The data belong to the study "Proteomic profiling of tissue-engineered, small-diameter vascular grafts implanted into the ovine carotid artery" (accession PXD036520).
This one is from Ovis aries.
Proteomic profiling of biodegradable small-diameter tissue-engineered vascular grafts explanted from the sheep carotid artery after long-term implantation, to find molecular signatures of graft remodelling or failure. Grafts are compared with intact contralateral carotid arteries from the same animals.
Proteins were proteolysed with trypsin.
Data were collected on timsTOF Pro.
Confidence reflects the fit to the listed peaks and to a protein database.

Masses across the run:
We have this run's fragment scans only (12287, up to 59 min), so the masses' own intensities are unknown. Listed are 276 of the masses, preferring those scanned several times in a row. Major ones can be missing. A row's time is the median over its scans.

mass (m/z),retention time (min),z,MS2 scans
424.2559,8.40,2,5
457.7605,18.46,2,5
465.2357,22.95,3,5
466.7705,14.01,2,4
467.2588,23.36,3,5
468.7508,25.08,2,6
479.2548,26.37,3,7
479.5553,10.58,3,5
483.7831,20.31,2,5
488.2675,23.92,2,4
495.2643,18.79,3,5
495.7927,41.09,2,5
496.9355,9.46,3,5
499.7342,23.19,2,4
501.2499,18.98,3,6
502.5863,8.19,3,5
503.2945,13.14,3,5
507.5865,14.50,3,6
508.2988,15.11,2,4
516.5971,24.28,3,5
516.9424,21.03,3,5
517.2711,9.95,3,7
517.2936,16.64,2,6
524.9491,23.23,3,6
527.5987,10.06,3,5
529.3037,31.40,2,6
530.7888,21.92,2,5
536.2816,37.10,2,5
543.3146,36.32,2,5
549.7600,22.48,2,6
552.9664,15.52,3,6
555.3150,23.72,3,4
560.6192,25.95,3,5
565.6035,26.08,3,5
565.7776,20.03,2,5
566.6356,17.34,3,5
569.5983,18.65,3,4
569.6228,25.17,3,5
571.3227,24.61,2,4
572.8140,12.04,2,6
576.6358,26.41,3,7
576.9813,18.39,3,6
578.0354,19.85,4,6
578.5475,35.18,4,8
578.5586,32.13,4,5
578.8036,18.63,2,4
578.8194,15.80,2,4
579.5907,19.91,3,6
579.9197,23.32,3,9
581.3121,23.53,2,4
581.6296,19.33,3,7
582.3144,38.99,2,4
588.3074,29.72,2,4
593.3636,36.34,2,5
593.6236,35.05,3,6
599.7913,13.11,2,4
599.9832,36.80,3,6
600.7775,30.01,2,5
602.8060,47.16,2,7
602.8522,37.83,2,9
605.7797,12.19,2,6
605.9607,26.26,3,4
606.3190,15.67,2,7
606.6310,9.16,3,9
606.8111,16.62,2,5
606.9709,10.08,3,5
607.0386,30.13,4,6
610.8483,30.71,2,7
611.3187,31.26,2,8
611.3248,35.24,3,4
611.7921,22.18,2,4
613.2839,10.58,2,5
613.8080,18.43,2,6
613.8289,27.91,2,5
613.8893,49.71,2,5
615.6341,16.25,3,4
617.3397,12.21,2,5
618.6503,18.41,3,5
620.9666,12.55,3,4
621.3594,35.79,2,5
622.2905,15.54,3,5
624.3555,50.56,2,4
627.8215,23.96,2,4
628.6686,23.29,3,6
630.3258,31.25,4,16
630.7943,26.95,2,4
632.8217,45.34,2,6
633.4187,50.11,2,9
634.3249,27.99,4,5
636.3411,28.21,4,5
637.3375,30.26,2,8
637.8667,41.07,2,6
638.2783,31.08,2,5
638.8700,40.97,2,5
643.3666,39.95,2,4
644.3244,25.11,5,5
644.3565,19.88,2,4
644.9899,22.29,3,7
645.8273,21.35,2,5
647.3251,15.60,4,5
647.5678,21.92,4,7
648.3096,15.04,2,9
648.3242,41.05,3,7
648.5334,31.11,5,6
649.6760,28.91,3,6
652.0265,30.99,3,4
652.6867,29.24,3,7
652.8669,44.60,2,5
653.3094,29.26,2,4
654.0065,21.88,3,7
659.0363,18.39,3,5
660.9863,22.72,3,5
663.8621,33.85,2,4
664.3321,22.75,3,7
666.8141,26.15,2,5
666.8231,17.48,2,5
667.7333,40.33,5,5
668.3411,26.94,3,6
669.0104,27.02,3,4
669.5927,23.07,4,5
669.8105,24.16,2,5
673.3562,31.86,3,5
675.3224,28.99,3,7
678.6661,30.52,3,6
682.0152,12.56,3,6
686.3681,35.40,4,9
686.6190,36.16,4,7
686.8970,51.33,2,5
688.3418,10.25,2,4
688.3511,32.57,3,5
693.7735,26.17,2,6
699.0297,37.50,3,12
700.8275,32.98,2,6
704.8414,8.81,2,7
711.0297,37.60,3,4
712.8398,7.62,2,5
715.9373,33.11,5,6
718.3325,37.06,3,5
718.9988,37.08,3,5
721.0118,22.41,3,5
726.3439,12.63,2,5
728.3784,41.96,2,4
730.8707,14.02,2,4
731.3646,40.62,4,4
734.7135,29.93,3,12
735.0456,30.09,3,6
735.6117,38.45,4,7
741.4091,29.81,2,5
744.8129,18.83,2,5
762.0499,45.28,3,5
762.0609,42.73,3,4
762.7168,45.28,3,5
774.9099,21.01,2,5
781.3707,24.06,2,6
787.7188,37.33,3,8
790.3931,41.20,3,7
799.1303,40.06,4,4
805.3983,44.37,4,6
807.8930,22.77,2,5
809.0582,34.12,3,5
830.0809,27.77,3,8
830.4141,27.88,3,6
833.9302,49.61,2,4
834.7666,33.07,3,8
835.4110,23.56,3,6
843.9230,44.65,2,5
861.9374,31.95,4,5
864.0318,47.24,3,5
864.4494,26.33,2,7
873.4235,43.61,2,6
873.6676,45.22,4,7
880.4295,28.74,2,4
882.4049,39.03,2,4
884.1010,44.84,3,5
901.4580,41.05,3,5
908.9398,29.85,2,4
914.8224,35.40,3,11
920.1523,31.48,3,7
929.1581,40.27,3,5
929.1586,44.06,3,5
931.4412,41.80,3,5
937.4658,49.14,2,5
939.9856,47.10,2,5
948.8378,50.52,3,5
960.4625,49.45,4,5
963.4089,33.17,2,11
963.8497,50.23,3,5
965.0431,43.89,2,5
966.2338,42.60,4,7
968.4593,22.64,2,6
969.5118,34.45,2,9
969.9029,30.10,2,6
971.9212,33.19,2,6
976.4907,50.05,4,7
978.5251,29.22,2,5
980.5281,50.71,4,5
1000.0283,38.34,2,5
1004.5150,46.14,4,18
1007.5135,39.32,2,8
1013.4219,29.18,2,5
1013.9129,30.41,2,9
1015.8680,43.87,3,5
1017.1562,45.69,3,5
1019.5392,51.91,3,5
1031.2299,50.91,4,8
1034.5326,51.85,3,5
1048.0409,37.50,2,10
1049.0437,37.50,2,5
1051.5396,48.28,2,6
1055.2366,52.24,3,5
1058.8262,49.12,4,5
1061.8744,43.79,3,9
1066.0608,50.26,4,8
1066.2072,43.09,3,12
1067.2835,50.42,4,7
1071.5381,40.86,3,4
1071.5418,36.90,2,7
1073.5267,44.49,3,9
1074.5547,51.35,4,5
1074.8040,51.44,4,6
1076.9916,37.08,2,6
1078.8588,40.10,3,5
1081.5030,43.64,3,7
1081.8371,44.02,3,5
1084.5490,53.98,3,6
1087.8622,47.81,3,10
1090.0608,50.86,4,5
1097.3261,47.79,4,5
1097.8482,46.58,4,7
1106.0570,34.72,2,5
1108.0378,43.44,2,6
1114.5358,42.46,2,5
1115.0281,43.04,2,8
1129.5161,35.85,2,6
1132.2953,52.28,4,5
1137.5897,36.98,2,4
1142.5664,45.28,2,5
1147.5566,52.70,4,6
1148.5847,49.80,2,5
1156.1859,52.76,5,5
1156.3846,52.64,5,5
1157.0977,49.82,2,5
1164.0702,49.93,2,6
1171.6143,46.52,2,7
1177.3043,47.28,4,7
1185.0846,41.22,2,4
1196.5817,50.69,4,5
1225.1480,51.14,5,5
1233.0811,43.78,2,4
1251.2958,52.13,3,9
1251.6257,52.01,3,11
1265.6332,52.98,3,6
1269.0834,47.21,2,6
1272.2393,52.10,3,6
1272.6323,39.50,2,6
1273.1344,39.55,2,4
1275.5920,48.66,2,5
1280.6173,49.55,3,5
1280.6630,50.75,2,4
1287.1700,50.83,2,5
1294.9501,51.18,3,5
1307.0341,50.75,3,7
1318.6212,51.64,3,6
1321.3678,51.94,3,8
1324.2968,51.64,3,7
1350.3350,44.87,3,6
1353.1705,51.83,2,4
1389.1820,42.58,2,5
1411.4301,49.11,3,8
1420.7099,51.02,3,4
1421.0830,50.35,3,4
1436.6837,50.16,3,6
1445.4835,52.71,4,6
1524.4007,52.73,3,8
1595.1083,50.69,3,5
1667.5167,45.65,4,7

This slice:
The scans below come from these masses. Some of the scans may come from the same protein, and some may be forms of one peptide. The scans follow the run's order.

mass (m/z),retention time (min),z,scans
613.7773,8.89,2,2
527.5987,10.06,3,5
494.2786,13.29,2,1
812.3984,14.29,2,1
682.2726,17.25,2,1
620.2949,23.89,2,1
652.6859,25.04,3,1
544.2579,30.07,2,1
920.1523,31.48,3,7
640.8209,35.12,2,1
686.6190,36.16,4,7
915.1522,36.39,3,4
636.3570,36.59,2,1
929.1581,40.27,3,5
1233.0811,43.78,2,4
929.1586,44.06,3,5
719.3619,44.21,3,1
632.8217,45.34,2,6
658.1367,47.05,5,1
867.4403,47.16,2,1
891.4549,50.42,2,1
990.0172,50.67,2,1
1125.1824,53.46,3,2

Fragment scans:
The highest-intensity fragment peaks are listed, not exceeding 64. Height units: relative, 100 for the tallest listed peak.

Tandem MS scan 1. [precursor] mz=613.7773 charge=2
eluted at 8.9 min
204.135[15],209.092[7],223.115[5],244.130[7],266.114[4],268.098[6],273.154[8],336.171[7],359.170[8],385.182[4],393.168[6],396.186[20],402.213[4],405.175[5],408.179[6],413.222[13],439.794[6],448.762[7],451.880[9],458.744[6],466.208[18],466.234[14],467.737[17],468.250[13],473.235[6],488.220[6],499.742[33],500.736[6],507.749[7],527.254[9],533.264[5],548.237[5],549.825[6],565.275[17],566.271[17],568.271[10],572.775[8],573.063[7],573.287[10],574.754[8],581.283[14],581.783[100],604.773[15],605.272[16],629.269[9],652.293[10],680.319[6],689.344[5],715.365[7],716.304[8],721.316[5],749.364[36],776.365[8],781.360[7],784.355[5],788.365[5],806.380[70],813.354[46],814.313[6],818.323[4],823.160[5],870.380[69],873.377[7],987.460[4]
Interpreted peaks: 402.213 -> y4-CH4SO+, 405.175 -> GPSY internal, 466.208 -> y4+, 499.742 -> y9++, 565.275 -> y5-CH4SO+, 581.783 -> precursor-CH4SO++, 604.773 -> precursor-H2O++, 605.272 -> precursor-NH3++, 629.269 -> y5+, 716.304 -> y6+, 806.380 -> y8-CH4SO+, 813.354 -> y7+, 870.380 -> y8+
Top candidate: [Carbamyl]-ANKGPSYGM[Oxidation]SR
Reliability: 0.65
Competing matches: ANK[Carbamyl]GPSYGM[Oxidation]SR - 0.05
Protein: Transgelin (JEQ12_005955, A0A6P3EA80), if the peptide is right

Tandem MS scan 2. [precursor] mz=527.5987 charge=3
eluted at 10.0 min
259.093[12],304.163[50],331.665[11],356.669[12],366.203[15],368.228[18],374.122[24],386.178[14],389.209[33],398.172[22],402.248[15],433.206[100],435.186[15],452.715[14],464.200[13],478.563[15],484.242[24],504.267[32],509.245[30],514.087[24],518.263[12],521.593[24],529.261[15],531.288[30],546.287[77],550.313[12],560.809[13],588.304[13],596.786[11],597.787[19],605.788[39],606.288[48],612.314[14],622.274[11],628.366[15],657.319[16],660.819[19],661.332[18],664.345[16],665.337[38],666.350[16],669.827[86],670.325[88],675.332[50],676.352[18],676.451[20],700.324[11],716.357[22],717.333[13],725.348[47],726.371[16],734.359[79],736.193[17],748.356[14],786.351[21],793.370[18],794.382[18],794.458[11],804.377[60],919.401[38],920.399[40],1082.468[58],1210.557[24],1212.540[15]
Interpreted peaks: 259.093 -> EE internal, 304.163 -> y2+, 374.122 -> DEE internal, 389.209 -> b6++, 433.206 -> y3+, 509.245 -> b8-H2O++, 518.263 -> b8++, 521.593 -> precursor-H2O+++, 529.261 -> y4-NH3+, 546.287 -> y4+, 596.786 -> y9-H2O++, 605.788 -> y9++, 606.288 -> y9++ 13C, 657.319 -> y5-H2O+, 660.819 -> y10-H2O++, 669.827 -> y10++, 670.325 -> y10++ 13C, 675.332 -> y5+, 725.348 -> y11-H2O++, 734.359 -> y11++, 786.351 -> y6-H2O+, 804.377 -> y6+, 919.401 -> y7+, 920.399 -> y7+ 13C, 1082.468 -> y8+, 1210.557 -> y9+
Top candidate: IEKKYDEELEER
Reliability: 0.99
Protein: Transgelin (JEQ12_005955, A0A6P3EA80)

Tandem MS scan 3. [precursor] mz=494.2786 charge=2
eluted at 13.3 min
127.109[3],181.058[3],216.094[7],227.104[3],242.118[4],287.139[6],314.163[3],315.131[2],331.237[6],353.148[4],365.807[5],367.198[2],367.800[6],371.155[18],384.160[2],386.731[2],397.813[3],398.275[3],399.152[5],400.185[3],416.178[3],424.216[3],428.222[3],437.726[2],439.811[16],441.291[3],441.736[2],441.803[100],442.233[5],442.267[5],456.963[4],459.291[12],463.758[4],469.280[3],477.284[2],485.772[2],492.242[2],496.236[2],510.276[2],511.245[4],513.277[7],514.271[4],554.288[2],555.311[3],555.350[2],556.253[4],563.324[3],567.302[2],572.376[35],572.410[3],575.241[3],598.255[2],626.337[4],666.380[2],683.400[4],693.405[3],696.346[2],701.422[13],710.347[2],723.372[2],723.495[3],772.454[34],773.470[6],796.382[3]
Interpreted peaks: 216.094 -> b2+, 287.139 -> b3+, 315.131 -> NAE internal, 331.237 -> y3+, 386.731 -> y7++, 399.152 -> b4-NH3+, 416.178 -> b4+, 442.267 -> y4-NH3+, 459.291 -> y4+, 485.772 -> precursor-NH3++, 511.245 -> b5-H2O+, 555.350 -> y5-NH3+, 572.376 -> y5+, 683.400 -> y6-H2O+, 701.422 -> y6+, 710.347 -> b7-H2O+, 772.454 -> y7+
Top candidate: TNAEIQAIK
Reliability: 0.99
Protein: Annexin A6 (ANXA6, A0AC11BTE7)

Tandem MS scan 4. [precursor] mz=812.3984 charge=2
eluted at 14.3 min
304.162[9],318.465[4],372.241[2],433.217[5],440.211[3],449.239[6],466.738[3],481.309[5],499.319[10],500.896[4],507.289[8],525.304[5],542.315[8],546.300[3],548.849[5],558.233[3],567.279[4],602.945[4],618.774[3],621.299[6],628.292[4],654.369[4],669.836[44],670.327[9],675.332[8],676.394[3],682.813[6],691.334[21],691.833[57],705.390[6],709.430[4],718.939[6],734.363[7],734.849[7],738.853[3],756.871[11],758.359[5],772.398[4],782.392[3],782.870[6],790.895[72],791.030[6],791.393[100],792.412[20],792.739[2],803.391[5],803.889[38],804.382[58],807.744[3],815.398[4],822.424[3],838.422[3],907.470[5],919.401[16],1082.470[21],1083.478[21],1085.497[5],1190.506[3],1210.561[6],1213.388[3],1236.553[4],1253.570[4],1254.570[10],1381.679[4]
Against scan 2, the neutral mass is about 43.01 Da heavier. The peaks in common include that scan's y2+, y5+, y6+, y7+, y8+, y9+, y10++ and y11++.
Interpreted peaks: 304.162 -> y2+, 525.304 -> b4-NH3+, 669.836 -> y10++, 675.332 -> y5+, 705.390 -> b5+, 734.363 -> y11++, 803.391 -> precursor-H2O++, 803.889 -> precursor-NH3++, 804.382 -> y6+, 919.401 -> y7+, 1082.470 -> y8+, 1083.478 -> y8+ 13C, 1210.561 -> y9+
Top candidate: [Carbamyl]-IEKKYDEELEER
Reliability: 0.65
Competing matches: IEKK[Carbamyl]YDEELEER - 0.15; IEK[Carbamyl]KYDEELEER - 0.05
Protein: Transgelin (JEQ12_005955, A0A6P3EA80)

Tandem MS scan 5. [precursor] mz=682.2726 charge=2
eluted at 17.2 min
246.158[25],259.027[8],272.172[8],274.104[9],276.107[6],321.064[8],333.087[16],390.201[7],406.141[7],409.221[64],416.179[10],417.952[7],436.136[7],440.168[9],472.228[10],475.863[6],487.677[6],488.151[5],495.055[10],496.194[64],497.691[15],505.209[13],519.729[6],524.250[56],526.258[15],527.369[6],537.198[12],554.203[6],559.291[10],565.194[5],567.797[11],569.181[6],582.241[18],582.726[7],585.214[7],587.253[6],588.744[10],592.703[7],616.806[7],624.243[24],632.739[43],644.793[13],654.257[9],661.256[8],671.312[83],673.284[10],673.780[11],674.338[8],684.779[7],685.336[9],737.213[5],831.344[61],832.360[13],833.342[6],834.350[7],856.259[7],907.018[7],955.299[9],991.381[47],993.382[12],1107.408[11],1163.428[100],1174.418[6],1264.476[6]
Interpreted peaks: 246.158 -> y2+, 274.104 -> TGD internal, 333.087 -> GDC[Carbamidomethyl] internal, 409.221 -> y3+, 416.179 -> y6++, 487.677 -> y7-NH3++, 496.194 -> y7++, 524.250 -> y4+, 632.739 -> y10++, 671.312 -> y5+, 831.344 -> y6+, 991.381 -> y7+, 1163.428 -> y9+, 1264.476 -> y10+
Top candidate: VTGDC[Carbamidomethyl]C[Carbamidomethyl]FDYAR
Reliability: 0.99
Protein: Somatomedin B and thrombospondin type 1 domain containing (SBSPON, A0AC11BK15)

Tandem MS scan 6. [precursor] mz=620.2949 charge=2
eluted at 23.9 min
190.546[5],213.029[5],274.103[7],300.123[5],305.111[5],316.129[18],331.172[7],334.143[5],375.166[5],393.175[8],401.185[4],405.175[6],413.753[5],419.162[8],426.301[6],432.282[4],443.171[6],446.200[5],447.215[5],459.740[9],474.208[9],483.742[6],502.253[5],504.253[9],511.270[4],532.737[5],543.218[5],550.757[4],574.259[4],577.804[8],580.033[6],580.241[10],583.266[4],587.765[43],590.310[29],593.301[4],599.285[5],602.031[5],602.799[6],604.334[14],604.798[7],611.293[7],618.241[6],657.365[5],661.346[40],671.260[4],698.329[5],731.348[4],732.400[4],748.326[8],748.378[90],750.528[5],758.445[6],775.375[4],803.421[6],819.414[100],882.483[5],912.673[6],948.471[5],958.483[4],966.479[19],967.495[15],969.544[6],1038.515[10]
Interpreted peaks: 274.103 -> b3+, 331.172 -> y6++, 334.143 -> DAF internal, 405.175 -> DAFA internal, 483.742 -> y9++, 590.310 -> y5+, 611.293 -> precursor-H2O++, 661.346 -> y6+, 731.348 -> y7-NH3+, 748.378 -> y7+, 819.414 -> y8+, 948.471 -> y9-H2O+, 966.479 -> y9+
Top candidate: SDAFASAC[Carbamidomethyl]ALAR
Reliability: 0.90
Protein: Aminopeptidase like 1 (NPEPL1, A0AC11BK26)

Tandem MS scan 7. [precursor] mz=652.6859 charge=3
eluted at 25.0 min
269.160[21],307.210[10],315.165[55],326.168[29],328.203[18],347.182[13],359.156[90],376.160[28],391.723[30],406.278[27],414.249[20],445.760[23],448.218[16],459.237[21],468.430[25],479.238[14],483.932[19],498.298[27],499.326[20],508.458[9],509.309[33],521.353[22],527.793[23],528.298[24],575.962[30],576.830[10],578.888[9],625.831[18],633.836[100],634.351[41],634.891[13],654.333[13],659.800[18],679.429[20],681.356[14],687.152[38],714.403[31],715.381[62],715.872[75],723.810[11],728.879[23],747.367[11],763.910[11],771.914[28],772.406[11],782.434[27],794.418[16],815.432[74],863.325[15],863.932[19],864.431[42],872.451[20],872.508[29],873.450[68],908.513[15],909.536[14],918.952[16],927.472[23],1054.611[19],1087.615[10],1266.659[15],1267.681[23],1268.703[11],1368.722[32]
Interpreted peaks: 315.165 -> NSL internal, 326.168 -> VPE internal, 359.156 -> y3+, 391.723 -> y7++, 509.309 -> b5-H2O+, 527.793 -> y10++, 528.298 -> y10++ 13C, 633.836 -> y12++, 715.381 -> y13++, 771.914 -> y14++, 782.434 -> y7+, 815.432 -> y15++, 863.932 -> y16-NH3++, 872.451 -> y16++, 1266.659 -> y12+
Top candidate: LVNSLYPDGSKPVKVPEN
Reliability: 0.90
Protein: Transgelin (JEQ12_005955, A0A6P3EA80)

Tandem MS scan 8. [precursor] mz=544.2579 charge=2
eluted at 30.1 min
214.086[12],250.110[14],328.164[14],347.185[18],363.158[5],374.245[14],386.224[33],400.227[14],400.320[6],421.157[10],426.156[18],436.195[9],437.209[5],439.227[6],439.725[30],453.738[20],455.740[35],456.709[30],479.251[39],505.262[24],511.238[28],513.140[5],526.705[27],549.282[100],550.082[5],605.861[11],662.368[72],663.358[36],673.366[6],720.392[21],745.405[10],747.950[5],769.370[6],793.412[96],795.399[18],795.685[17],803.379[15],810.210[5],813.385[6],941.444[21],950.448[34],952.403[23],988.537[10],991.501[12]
Interpreted peaks: 426.156 -> b3+, 436.195 -> y3+, 549.282 -> y4+, 662.368 -> y5+, 793.412 -> y6+
Top candidate: FM[Oxidation]MILC[Carbamidomethyl]TR
Reliability: 0.98
Protein: Annexin A6 (ANXA6, A0AC11BTE7)

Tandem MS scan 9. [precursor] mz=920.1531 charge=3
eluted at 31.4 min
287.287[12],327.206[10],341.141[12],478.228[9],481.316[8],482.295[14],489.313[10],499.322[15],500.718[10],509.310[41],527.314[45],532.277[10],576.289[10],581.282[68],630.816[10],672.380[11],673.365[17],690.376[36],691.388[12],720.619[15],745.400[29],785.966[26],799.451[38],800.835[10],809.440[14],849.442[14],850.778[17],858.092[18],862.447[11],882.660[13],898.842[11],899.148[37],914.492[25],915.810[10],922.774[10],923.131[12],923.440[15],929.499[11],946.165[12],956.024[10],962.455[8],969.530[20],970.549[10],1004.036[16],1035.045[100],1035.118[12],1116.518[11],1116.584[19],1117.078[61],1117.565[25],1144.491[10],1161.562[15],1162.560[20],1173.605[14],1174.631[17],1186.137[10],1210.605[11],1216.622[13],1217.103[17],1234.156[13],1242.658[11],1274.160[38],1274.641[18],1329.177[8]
Against scan 7, the neutral mass is about 802.40 Da heavier. Shifted by that mass, divided by the ion's charge: scan 7's y3+ to 1161.562 (y10+ here), y12++ to 1035.045 (y19++ here), y13++ to 1116.584 (y20++ here), y15++ to 1216.622 (y22++ here).
Interpreted peaks: 327.206 -> b3+, 478.228 -> NSLY internal, 499.322 -> a5+, 509.310 -> b5-H2O+, 527.314 -> b5+, 581.282 -> y10++, 630.816 -> y11++, 672.380 -> b6-H2O+, 673.365 -> b6-NH3+, 690.376 -> b6+, 799.451 -> b15++, 849.442 -> y23+++, 914.492 -> precursor-NH3+++, 969.530 -> b18++, 1035.045 -> y19++, 1116.584 -> y20++, 1161.562 -> y10+, 1162.560 -> y10+ 13C, 1174.631 -> b11+, 1216.622 -> y22++
Top candidate: LVNSLYPDGSKPVKVPENPPSM[Oxidation]VFK
Reliability: 0.90
Protein: Transgelin (JEQ12_005955, A0A6P3EA80)

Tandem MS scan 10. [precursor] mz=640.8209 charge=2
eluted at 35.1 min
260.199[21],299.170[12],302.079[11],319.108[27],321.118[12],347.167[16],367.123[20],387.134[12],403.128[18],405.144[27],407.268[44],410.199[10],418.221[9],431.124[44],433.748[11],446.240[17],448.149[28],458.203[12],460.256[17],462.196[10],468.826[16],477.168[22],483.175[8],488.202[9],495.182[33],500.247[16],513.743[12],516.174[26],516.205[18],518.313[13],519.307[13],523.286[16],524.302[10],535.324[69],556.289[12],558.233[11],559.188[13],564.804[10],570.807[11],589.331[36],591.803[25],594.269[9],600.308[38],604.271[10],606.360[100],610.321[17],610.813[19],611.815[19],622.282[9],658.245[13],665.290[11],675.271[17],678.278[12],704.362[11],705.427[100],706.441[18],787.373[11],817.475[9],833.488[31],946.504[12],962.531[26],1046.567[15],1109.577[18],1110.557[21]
Interpreted peaks: 260.199 -> y2+, 299.170 -> QVA internal, 302.079 -> b2-NH3+, 319.108 -> b2+, 387.134 -> M[Oxidation]EQ-H2O internal, 405.144 -> M[Oxidation]EQ internal, 407.268 -> y3+, 431.124 -> b3-NH3+, 446.240 -> VAQF internal, 448.149 -> b3+, 460.256 -> AQFL internal, 535.324 -> y4+, 559.188 -> b4-NH3+, 589.331 -> y5-NH3+, 606.360 -> y5+, 658.245 -> b5-NH3+, 675.271 -> b5+, 705.427 -> y6+, 833.488 -> y7+, 962.531 -> y8+, 1109.577 -> y9+
Top candidate: [Carbamyl]-QM[Oxidation]EQVAQFLK
Reliability: 0.85
Protein: Transgelin (JEQ12_005955, A0A6P3EA80)

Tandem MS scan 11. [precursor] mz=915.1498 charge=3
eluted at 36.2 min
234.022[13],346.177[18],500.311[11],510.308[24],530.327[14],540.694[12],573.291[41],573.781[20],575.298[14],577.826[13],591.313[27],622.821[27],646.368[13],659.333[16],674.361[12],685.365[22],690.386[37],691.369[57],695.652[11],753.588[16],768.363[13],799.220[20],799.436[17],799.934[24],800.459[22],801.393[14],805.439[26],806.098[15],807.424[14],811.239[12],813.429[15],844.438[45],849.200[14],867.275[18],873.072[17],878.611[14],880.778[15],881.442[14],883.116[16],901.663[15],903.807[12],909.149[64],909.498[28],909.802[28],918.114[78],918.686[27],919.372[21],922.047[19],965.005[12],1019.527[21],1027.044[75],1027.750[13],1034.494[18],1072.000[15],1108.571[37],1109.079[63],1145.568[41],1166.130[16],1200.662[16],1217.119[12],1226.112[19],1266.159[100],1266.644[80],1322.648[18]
Interpreted peaks: 346.177 -> y6-NH3++, 573.291 -> y10++, 622.821 -> y11++, 691.369 -> b6+, 799.934 -> b15++, 805.439 -> y7+, 806.098 -> y22+++, 844.438 -> y23+++, 909.149 -> precursor-H2O+++, 1027.044 -> y19++, 1108.571 -> y20++, 1109.079 -> y20++ 13C, 1145.568 -> y10+, 1217.119 -> b23-NH3++, 1266.159 -> y23++
Top candidate: LVN[Deamidated]SLYPDGSKPVKVPENPPSMVFK
Reliability: 0.55
Protein: Transgelin (JEQ12_005955, A0A6P3EA80), if the peptide is right

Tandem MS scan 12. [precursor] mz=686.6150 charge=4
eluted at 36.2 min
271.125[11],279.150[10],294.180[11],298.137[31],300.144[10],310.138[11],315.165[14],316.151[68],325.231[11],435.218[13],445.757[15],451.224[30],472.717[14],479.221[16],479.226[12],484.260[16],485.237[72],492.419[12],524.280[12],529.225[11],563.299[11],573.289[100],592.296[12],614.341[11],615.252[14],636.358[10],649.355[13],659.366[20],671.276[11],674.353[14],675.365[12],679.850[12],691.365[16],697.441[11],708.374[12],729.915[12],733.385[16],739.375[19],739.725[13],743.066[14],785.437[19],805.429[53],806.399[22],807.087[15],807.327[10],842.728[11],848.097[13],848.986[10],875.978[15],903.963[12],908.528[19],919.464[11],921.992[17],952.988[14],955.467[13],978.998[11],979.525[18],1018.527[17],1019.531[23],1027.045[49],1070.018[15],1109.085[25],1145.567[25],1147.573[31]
Interpreted peaks: 294.180 -> y2+, 298.137 -> N[Deamidated]SL-H2O internal, 316.151 -> N[Deamidated]SL internal, 485.237 -> PDGSK internal, 524.280 -> y4+, 573.289 -> y10++, 614.341 -> y17+++, 674.353 -> b6-NH3+, 691.365 -> b6+, 708.374 -> y6+, 739.375 -> y20+++, 805.429 -> y7+, 848.986 -> y15++, 919.464 -> y8+, 1018.527 -> b19++, 1027.045 -> y19++, 1145.567 -> y10+
Top candidate: LVN[Deamidated]SLYPDGSKPVKVPENPPSMVFK
Reliability: 0.80
Protein: Transgelin (JEQ12_005955, A0A6P3EA80), if the peptide is right

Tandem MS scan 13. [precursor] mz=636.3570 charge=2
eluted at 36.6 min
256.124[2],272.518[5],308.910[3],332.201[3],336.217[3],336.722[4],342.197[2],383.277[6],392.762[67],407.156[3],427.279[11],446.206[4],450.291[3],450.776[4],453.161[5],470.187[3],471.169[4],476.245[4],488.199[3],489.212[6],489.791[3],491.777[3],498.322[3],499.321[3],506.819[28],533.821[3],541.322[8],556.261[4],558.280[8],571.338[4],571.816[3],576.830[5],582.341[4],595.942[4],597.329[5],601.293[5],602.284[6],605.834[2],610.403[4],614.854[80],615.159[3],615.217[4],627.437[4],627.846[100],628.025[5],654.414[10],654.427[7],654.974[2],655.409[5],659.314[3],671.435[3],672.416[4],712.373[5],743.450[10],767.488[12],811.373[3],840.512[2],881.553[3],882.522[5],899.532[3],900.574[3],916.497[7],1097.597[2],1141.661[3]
Interpreted peaks: 336.217 -> y5++, 392.762 -> y6++, 427.279 -> y3-NH3+, 470.187 -> b4-H2O+, 488.199 -> b4+, 506.819 -> y8++, 541.322 -> y4-NH3+, 571.338 -> y9++, 601.293 -> b5+, 627.846 -> precursor-NH3++, 654.414 -> y5-NH3+, 671.435 -> y5+, 767.488 -> y6-NH3+, 811.373 -> b7-NH3+, 882.522 -> y7-NH3+, 899.532 -> y7+, 1097.597 -> b9+, 1141.661 -> y9+
Top candidate: [Carbamyl]-SEIDLLNIRR
Reliability: 0.75
Protein: Annexin A6 (ANXA6, A0AC11BTE7), if the peptide is right

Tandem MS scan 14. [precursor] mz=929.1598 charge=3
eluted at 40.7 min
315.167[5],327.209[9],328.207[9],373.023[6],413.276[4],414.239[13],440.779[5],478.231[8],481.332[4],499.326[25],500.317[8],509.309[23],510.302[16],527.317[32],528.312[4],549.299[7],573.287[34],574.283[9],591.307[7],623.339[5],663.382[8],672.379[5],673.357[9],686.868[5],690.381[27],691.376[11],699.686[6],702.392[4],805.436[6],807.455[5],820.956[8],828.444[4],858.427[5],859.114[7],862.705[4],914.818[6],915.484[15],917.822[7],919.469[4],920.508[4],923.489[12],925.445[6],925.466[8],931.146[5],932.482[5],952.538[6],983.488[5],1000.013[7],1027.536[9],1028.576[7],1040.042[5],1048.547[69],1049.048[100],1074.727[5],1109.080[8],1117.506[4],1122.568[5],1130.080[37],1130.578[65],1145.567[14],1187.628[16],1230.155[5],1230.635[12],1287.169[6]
Interpreted peaks: 315.167 -> NSL internal, 327.209 -> b3+, 414.239 -> b4+, 478.231 -> NSLY internal, 499.326 -> a5+, 509.309 -> b5-H2O+, 527.317 -> b5+, 573.287 -> y10++, 672.379 -> b6-H2O+, 673.357 -> b6-NH3+, 686.868 -> y12++, 690.381 -> b6+, 805.436 -> y7+, 820.956 -> b15++, 919.469 -> y8+, 923.489 -> precursor-NH3+++, 1000.013 -> y18++, 1040.042 -> y19-NH3++, 1048.547 -> y19++, 1049.048 -> y19++ 13C, 1130.080 -> y20++, 1130.578 -> y20++ 13C, 1145.567 -> y10+, 1230.155 -> y22++, 1287.169 -> y23++
Top candidate: LVNSLYPDGSK[Carbamyl]PVKVPENPPSMVFK
Reliability: 0.25
Competing matches: LVNSLYPDGSKPVK[Carbamyl]VPENPPSMVFK - 0.10
Protein: Transgelin (JEQ12_005955, A0A6P3EA80), if the peptide is right

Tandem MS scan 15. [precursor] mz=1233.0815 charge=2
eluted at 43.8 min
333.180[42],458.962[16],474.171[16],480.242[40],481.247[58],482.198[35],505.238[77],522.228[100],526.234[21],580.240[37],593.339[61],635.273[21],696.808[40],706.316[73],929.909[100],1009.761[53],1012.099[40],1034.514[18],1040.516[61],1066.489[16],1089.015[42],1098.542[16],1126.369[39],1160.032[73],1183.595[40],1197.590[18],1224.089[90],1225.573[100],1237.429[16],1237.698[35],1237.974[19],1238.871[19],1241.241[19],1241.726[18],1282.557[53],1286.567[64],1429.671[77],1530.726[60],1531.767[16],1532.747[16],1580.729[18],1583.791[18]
Interpreted peaks: 333.180 -> y3+, 480.242 -> y4+, 593.339 -> y5+, 706.316 -> b7+, 1089.015 -> y19-NH3++, 1160.032 -> b21++, 1183.595 -> y10+, 1224.089 -> precursor-H2O++, 1282.557 -> b12+, 1429.671 -> y12+, 1530.726 -> y13+
Top candidate: AAEDYGVTKTDMFQTVDLFEGK
Reliability: 0.90
Protein: Transgelin (JEQ12_005955, A0A6P3EA80)

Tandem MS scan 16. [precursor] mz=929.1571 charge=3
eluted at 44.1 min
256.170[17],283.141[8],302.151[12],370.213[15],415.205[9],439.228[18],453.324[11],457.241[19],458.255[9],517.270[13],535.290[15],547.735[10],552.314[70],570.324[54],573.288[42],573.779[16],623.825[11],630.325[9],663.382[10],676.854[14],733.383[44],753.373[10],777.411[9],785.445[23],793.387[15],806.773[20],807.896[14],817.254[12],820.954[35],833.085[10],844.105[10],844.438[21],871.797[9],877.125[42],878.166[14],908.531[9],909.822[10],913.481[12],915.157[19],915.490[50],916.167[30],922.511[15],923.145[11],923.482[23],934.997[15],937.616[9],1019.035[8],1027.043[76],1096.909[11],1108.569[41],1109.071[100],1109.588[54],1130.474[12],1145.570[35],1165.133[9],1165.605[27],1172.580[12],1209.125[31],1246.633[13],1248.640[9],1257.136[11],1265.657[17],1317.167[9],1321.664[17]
Interpreted peaks: 256.170 -> b2+, 370.213 -> b3+, 439.228 -> b4-H2O+, 457.241 -> b4+, 552.314 -> b5-H2O+, 570.324 -> b5+, 573.288 -> y10++, 733.383 -> b6+, 820.954 -> b15++, 844.105 -> y23+++, 844.438 -> y23+++ 13C, 877.125 -> y24+++, 923.145 -> precursor-H2O+++, 923.482 -> precursor-NH3+++, 1027.043 -> y19++, 1108.569 -> y20++, 1109.071 -> y20++ 13C, 1145.570 -> y10+, 1165.133 -> y21++, 1246.633 -> b23++, 1257.136 -> y23-NH3++, 1265.657 -> y23++
Top candidate: [Carbamyl]-LVNSLYPDGSKPVKVPENPPSMVFK
Reliability: 0.40
Protein: Transgelin (JEQ12_005955, A0A6P3EA80), if the peptide is right

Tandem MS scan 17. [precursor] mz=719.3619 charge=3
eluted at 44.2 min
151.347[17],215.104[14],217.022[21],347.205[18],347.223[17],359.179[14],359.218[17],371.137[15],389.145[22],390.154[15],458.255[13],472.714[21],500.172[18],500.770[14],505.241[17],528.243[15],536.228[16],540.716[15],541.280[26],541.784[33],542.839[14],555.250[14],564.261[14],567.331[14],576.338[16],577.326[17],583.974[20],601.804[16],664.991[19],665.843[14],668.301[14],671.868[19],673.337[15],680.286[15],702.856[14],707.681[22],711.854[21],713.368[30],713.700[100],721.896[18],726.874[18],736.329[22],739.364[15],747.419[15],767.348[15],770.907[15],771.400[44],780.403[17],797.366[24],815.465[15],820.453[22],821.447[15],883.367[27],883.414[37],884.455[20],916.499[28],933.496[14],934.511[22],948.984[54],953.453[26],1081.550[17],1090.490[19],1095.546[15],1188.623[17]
Interpreted peaks: 347.223 -> y3+, 371.137 -> b3-H2O+, 389.145 -> b3+, 500.172 -> b4-NH3+, 541.280 -> y10++, 541.784 -> y10++ 13C, 673.337 -> b12++, 713.368 -> precursor-H2O+++, 726.874 -> y13-NH3++, 770.907 -> y14++, 797.366 -> b7-H2O+, 820.453 -> y15++, 884.455 -> y16++, 948.984 -> y17++, 953.453 -> y9+, 1081.550 -> y10+
Top candidate: QMEQVAQFLKAAEDYGVTK
Reliability: 0.90
Protein: Transgelin (JEQ12_005955, A0A6P3EA80)

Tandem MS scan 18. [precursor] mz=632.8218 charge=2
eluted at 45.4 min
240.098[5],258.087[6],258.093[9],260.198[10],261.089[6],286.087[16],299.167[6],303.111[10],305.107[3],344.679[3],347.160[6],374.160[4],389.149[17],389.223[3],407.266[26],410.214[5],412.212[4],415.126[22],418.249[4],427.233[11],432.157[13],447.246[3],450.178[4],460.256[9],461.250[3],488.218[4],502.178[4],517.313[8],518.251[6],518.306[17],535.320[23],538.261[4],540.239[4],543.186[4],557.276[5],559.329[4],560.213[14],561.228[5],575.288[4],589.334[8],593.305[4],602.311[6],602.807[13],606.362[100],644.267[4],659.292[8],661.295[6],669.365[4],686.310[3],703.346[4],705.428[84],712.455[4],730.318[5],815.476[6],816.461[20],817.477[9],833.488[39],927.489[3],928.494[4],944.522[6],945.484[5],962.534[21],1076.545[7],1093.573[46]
Against scan 10, the neutral mass is about 16.00 Da lighter. The peaks in common include scan 10's y2+, y3+, y4+, y5+, y6+, y7+ and y8+. Shifted by that mass: that scan's b2+ to 303.111, b3+ to 432.157, y9+ to 1093.573.
Interpreted peaks: 260.198 -> y2+, 261.089 -> ME internal, 286.087 -> b2-NH3+, 303.111 -> b2+, 389.149 -> MEQ internal, 407.266 -> y3+, 415.126 -> b3-NH3+, 427.233 -> QVAQ internal, 432.157 -> b3+, 460.256 -> AQFL internal, 488.218 -> MEQV internal, 517.313 -> y4-H2O+, 518.306 -> y4-NH3+, 535.320 -> y4+, 543.186 -> b4-NH3+, 560.213 -> b4+, 589.334 -> y5-NH3+, 606.362 -> y5+, 659.292 -> b5+, 705.428 -> y6+, 730.318 -> b6+, 816.461 -> y7-NH3+, 833.488 -> y7+, 944.522 -> y8-H2O+, 962.534 -> y8+, 1076.545 -> y9-NH3+, 1093.573 -> y9+
Top candidate: [Carbamyl]-QMEQVAQFLK
Reliability: 0.90
Protein: Transgelin (JEQ12_005955, A0A6P3EA80)

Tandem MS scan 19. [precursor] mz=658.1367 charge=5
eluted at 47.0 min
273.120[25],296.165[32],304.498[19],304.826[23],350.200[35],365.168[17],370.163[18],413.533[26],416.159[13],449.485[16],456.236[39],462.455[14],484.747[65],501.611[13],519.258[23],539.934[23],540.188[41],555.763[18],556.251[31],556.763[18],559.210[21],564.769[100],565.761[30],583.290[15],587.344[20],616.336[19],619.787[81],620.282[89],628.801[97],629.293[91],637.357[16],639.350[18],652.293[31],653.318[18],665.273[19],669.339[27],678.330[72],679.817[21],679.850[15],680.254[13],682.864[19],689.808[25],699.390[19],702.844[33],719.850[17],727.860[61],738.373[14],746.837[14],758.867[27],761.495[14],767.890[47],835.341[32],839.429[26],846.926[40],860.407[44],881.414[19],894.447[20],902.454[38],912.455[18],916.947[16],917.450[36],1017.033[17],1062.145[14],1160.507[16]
Interpreted peaks: 273.120 -> y2-NH3+, 304.498 -> y8+++, 350.200 -> y6++, 456.236 -> y8++, 484.747 -> y9++, 555.763 -> y10-H2O++, 556.251 -> y10-NH3++, 564.769 -> y10++, 583.290 -> y5-NH3+, 619.787 -> y11-H2O++, 620.282 -> y11-NH3++, 628.801 -> y11++, 653.318 -> b10++, 665.273 -> b5+, 678.330 -> y12++, 699.390 -> y6+, 702.844 -> b11++, 727.860 -> y13++, 758.867 -> b12-NH3++, 860.407 -> b13++, 894.447 -> y8-NH3+, 916.947 -> b14++
Top candidate: KYDEELEERLVEWIVVQC[Carbamidomethyl]GPDVGRPDR
Reliability: 0.90
Protein: Transgelin (JEQ12_005955, A0A6P3EA80)

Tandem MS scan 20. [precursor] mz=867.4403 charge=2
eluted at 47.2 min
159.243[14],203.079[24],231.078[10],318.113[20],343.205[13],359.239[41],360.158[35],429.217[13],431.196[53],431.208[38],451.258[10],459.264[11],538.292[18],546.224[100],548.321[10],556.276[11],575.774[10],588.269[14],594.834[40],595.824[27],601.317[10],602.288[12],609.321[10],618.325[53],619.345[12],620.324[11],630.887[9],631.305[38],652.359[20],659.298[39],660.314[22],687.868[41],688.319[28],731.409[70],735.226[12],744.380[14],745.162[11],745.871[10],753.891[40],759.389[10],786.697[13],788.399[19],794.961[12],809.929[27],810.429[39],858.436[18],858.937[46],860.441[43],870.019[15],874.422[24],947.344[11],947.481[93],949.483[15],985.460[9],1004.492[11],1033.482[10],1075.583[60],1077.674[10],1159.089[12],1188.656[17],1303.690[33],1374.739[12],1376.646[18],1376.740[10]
Interpreted peaks: 318.113 -> MAD internal, 359.239 -> y3+, 360.158 -> b3+, 431.196 -> b4+, 538.292 -> y10++, 546.224 -> b5+, 594.834 -> y11++, 602.288 -> b11++, 618.325 -> y6+, 659.298 -> b6+, 687.868 -> y13++, 688.319 -> b13++, 731.409 -> y7+, 744.380 -> y14-H2O++, 809.929 -> y15++, 810.429 -> y15++ 13C, 858.436 -> precursor-H2O++, 858.937 -> precursor-NH3++, 860.441 -> y8+, 874.422 -> b8+, 947.481 -> y9+, 985.460 -> b9-H2O+, 1075.583 -> y10+, 1188.656 -> y11+, 1303.690 -> y12+, 1374.739 -> y13+
Top candidate: DLMADLKSELSGDLAR
Reliability: 0.99
Protein: Annexin A6 (ANXA6, A0AC11BTE7)

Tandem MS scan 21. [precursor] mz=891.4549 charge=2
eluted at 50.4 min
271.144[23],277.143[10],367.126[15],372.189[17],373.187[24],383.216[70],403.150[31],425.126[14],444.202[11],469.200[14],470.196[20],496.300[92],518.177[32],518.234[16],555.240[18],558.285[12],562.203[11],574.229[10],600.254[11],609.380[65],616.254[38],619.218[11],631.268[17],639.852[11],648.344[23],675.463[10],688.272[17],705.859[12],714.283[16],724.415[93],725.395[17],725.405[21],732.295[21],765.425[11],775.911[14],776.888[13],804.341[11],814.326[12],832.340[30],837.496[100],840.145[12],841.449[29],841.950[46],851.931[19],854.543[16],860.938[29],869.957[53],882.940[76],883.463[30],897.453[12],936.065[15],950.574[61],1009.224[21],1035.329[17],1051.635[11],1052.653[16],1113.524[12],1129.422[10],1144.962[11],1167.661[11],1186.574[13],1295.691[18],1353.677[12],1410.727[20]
Interpreted peaks: 271.144 -> b3+, 372.189 -> b4+, 383.216 -> y3+, 469.200 -> b5-H2O+, 496.300 -> y4+, 609.380 -> y5+, 616.254 -> b6+, 648.344 -> y11++, 705.859 -> y12++, 724.415 -> y6+, 804.341 -> a8+, 814.326 -> b8-H2O+, 832.340 -> b8+, 837.496 -> y7+, 841.449 -> y15++, 841.950 -> y15++ 13C, 882.940 -> precursor-NH3++, 950.574 -> y8+, 1051.635 -> y9+, 1295.691 -> y11+, 1410.727 -> y12+
Top candidate: [Carbamyl]-GLGTDEDTIIDIIAHR
Reliability: 0.90
Protein: Annexin A6 (ANXA6, A0AC11BTE7)

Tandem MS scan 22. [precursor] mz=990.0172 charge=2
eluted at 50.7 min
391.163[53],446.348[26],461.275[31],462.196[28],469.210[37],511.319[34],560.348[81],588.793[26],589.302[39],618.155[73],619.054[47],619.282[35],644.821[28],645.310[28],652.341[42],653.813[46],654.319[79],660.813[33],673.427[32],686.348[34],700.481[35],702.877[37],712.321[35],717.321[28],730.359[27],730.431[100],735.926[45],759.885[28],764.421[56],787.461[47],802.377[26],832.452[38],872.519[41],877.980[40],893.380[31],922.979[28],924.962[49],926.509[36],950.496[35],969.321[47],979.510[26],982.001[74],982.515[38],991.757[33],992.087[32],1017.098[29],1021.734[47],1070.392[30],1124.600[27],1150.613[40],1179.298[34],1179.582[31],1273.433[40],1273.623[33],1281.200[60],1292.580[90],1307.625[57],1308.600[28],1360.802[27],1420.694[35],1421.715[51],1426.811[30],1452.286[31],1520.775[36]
Interpreted peaks: 461.275 -> y4+, 560.348 -> y5+, 653.813 -> b12++, 673.427 -> y6+, 730.431 -> y13++, 759.885 -> b14++, 1360.802 -> y12+
Top candidate: EMSGDVRDVFVAIVQSVK
Reliability: 0.90
Protein: Annexin A6 (ANXA6, A0AC11BTE7)

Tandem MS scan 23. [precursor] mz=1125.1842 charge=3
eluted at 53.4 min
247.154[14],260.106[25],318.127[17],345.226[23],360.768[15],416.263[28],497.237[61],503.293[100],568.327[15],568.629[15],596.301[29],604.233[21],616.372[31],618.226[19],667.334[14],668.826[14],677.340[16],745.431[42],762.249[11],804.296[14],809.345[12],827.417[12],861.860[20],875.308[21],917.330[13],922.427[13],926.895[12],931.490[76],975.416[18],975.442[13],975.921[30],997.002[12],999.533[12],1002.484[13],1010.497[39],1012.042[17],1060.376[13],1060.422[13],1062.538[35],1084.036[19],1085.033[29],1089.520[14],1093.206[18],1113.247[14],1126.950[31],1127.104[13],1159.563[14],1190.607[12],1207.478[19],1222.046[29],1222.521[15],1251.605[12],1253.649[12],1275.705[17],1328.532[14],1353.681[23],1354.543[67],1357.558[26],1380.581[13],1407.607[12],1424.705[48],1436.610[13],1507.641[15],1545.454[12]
Interpreted peaks: 260.106 -> QM internal, 318.127 -> MW internal, 345.226 -> y3+, 416.263 -> y4+, 497.237 -> PEAAQ internal, 503.293 -> y5+, 616.372 -> y6+, 618.226 -> b6+, 668.826 -> y11-NH3++, 677.340 -> y11++, 745.431 -> y7+, 804.296 -> b8+, 875.308 -> b9+, 931.490 -> y8+, 1010.497 -> y18++, 1062.538 -> y9+, 1084.036 -> y19++, 1190.607 -> y10+, 1207.478 -> b12+, 1353.681 -> y11+, 1354.543 -> b13+, 1424.705 -> y12+
Top candidate: LC[Carbamidomethyl]GGDDDAAGQFFPEAAQVAYQMWELSAVAR
Reliability: 0.99
Protein: Annexin A6 (ANXA6, A0AC11BTE7)

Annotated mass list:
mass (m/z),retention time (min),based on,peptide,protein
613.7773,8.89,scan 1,[Carbamyl]-ANKGPSYGM[Oxidation]SR (uncertain),"Transgelin (A0A6P3EA80), if the peptide is right"
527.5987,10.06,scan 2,IEKKYDEELEER,Transgelin (A0A6P3EA80)
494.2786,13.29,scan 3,TNAEIQAIK,ANXA6
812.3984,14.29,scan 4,[Carbamyl]-IEKKYDEELEER (site uncertain),Transgelin (A0A6P3EA80)
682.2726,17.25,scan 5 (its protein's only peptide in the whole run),VTGDC[Carbamidomethyl]C[Carbamidomethyl]FDYAR,SBSPON (rests on one peptide)
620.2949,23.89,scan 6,SDAFASAC[Carbamidomethyl]ALAR,NPEPL1
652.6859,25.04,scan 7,LVNSLYPDGSKPVKVPEN,Transgelin (A0A6P3EA80)
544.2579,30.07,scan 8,FM[Oxidation]MILC[Carbamidomethyl]TR,ANXA6
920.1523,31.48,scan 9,LVNSLYPDGSKPVKVPENPPSM[Oxidation]VFK,Transgelin (A0A6P3EA80)
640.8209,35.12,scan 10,[Carbamyl]-QM[Oxidation]EQVAQFLK,Transgelin (A0A6P3EA80)
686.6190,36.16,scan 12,LVN[Deamidated]SLYPDGSKPVKVPENPPSMVFK (uncertain),"Transgelin (A0A6P3EA80), if the peptide is right"
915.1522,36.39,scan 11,LVN[Deamidated]SLYPDGSKPVKVPENPPSMVFK (uncertain),"Transgelin (A0A6P3EA80), if the peptide is right"
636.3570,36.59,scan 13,[Carbamyl]-SEIDLLNIRR (uncertain),"ANXA6, if the peptide is right"
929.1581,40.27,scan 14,LVNSLYPDGSK[Carbamyl]PVKVPENPPSMVFK (only a guess),"Transgelin (A0A6P3EA80), if the peptide is right"
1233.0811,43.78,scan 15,AAEDYGVTKTDMFQTVDLFEGK,Transgelin (A0A6P3EA80)
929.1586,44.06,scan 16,[Carbamyl]-LVNSLYPDGSKPVKVPENPPSMVFK (only a guess),"Transgelin (A0A6P3EA80), if the peptide is right"
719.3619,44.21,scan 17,QMEQVAQFLKAAEDYGVTK,Transgelin (A0A6P3EA80)
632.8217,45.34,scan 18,[Carbamyl]-QMEQVAQFLK,Transgelin (A0A6P3EA80)
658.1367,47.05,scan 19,KYDEELEERLVEWIVVQC[Carbamidomethyl]GPDVGRPDR,Transgelin (A0A6P3EA80)
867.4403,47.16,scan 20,DLMADLKSELSGDLAR,ANXA6
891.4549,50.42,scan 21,[Carbamyl]-GLGTDEDTIIDIIAHR,ANXA6
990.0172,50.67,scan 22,EMSGDVRDVFVAIVQSVK,ANXA6
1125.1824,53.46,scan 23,LC[Carbamidomethyl]GGDDDAAGQFFPEAAQVAYQMWELSAVAR,ANXA6

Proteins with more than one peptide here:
- Scans 2, 4, 7, 9, 10, 15, 17, 18 and 19: 7 peptides of Transgelin (JEQ12_005955, A0A6P3EA80). These scans cover residues 18-47 and 65-121 of its 201 residues. Scans 1, 11, 12, 14 and 16 may belong here too.
- Scans 3, 8, 20, 21, 22 and 23: 6 peptides of Annexin A6 (ANXA6, A0AC11BTE7). These scans cover residues 400-430, 458-473, 492-507, 546-554, 627-634 and 661-678 of its 753 residues. Scan 13 may belong here too.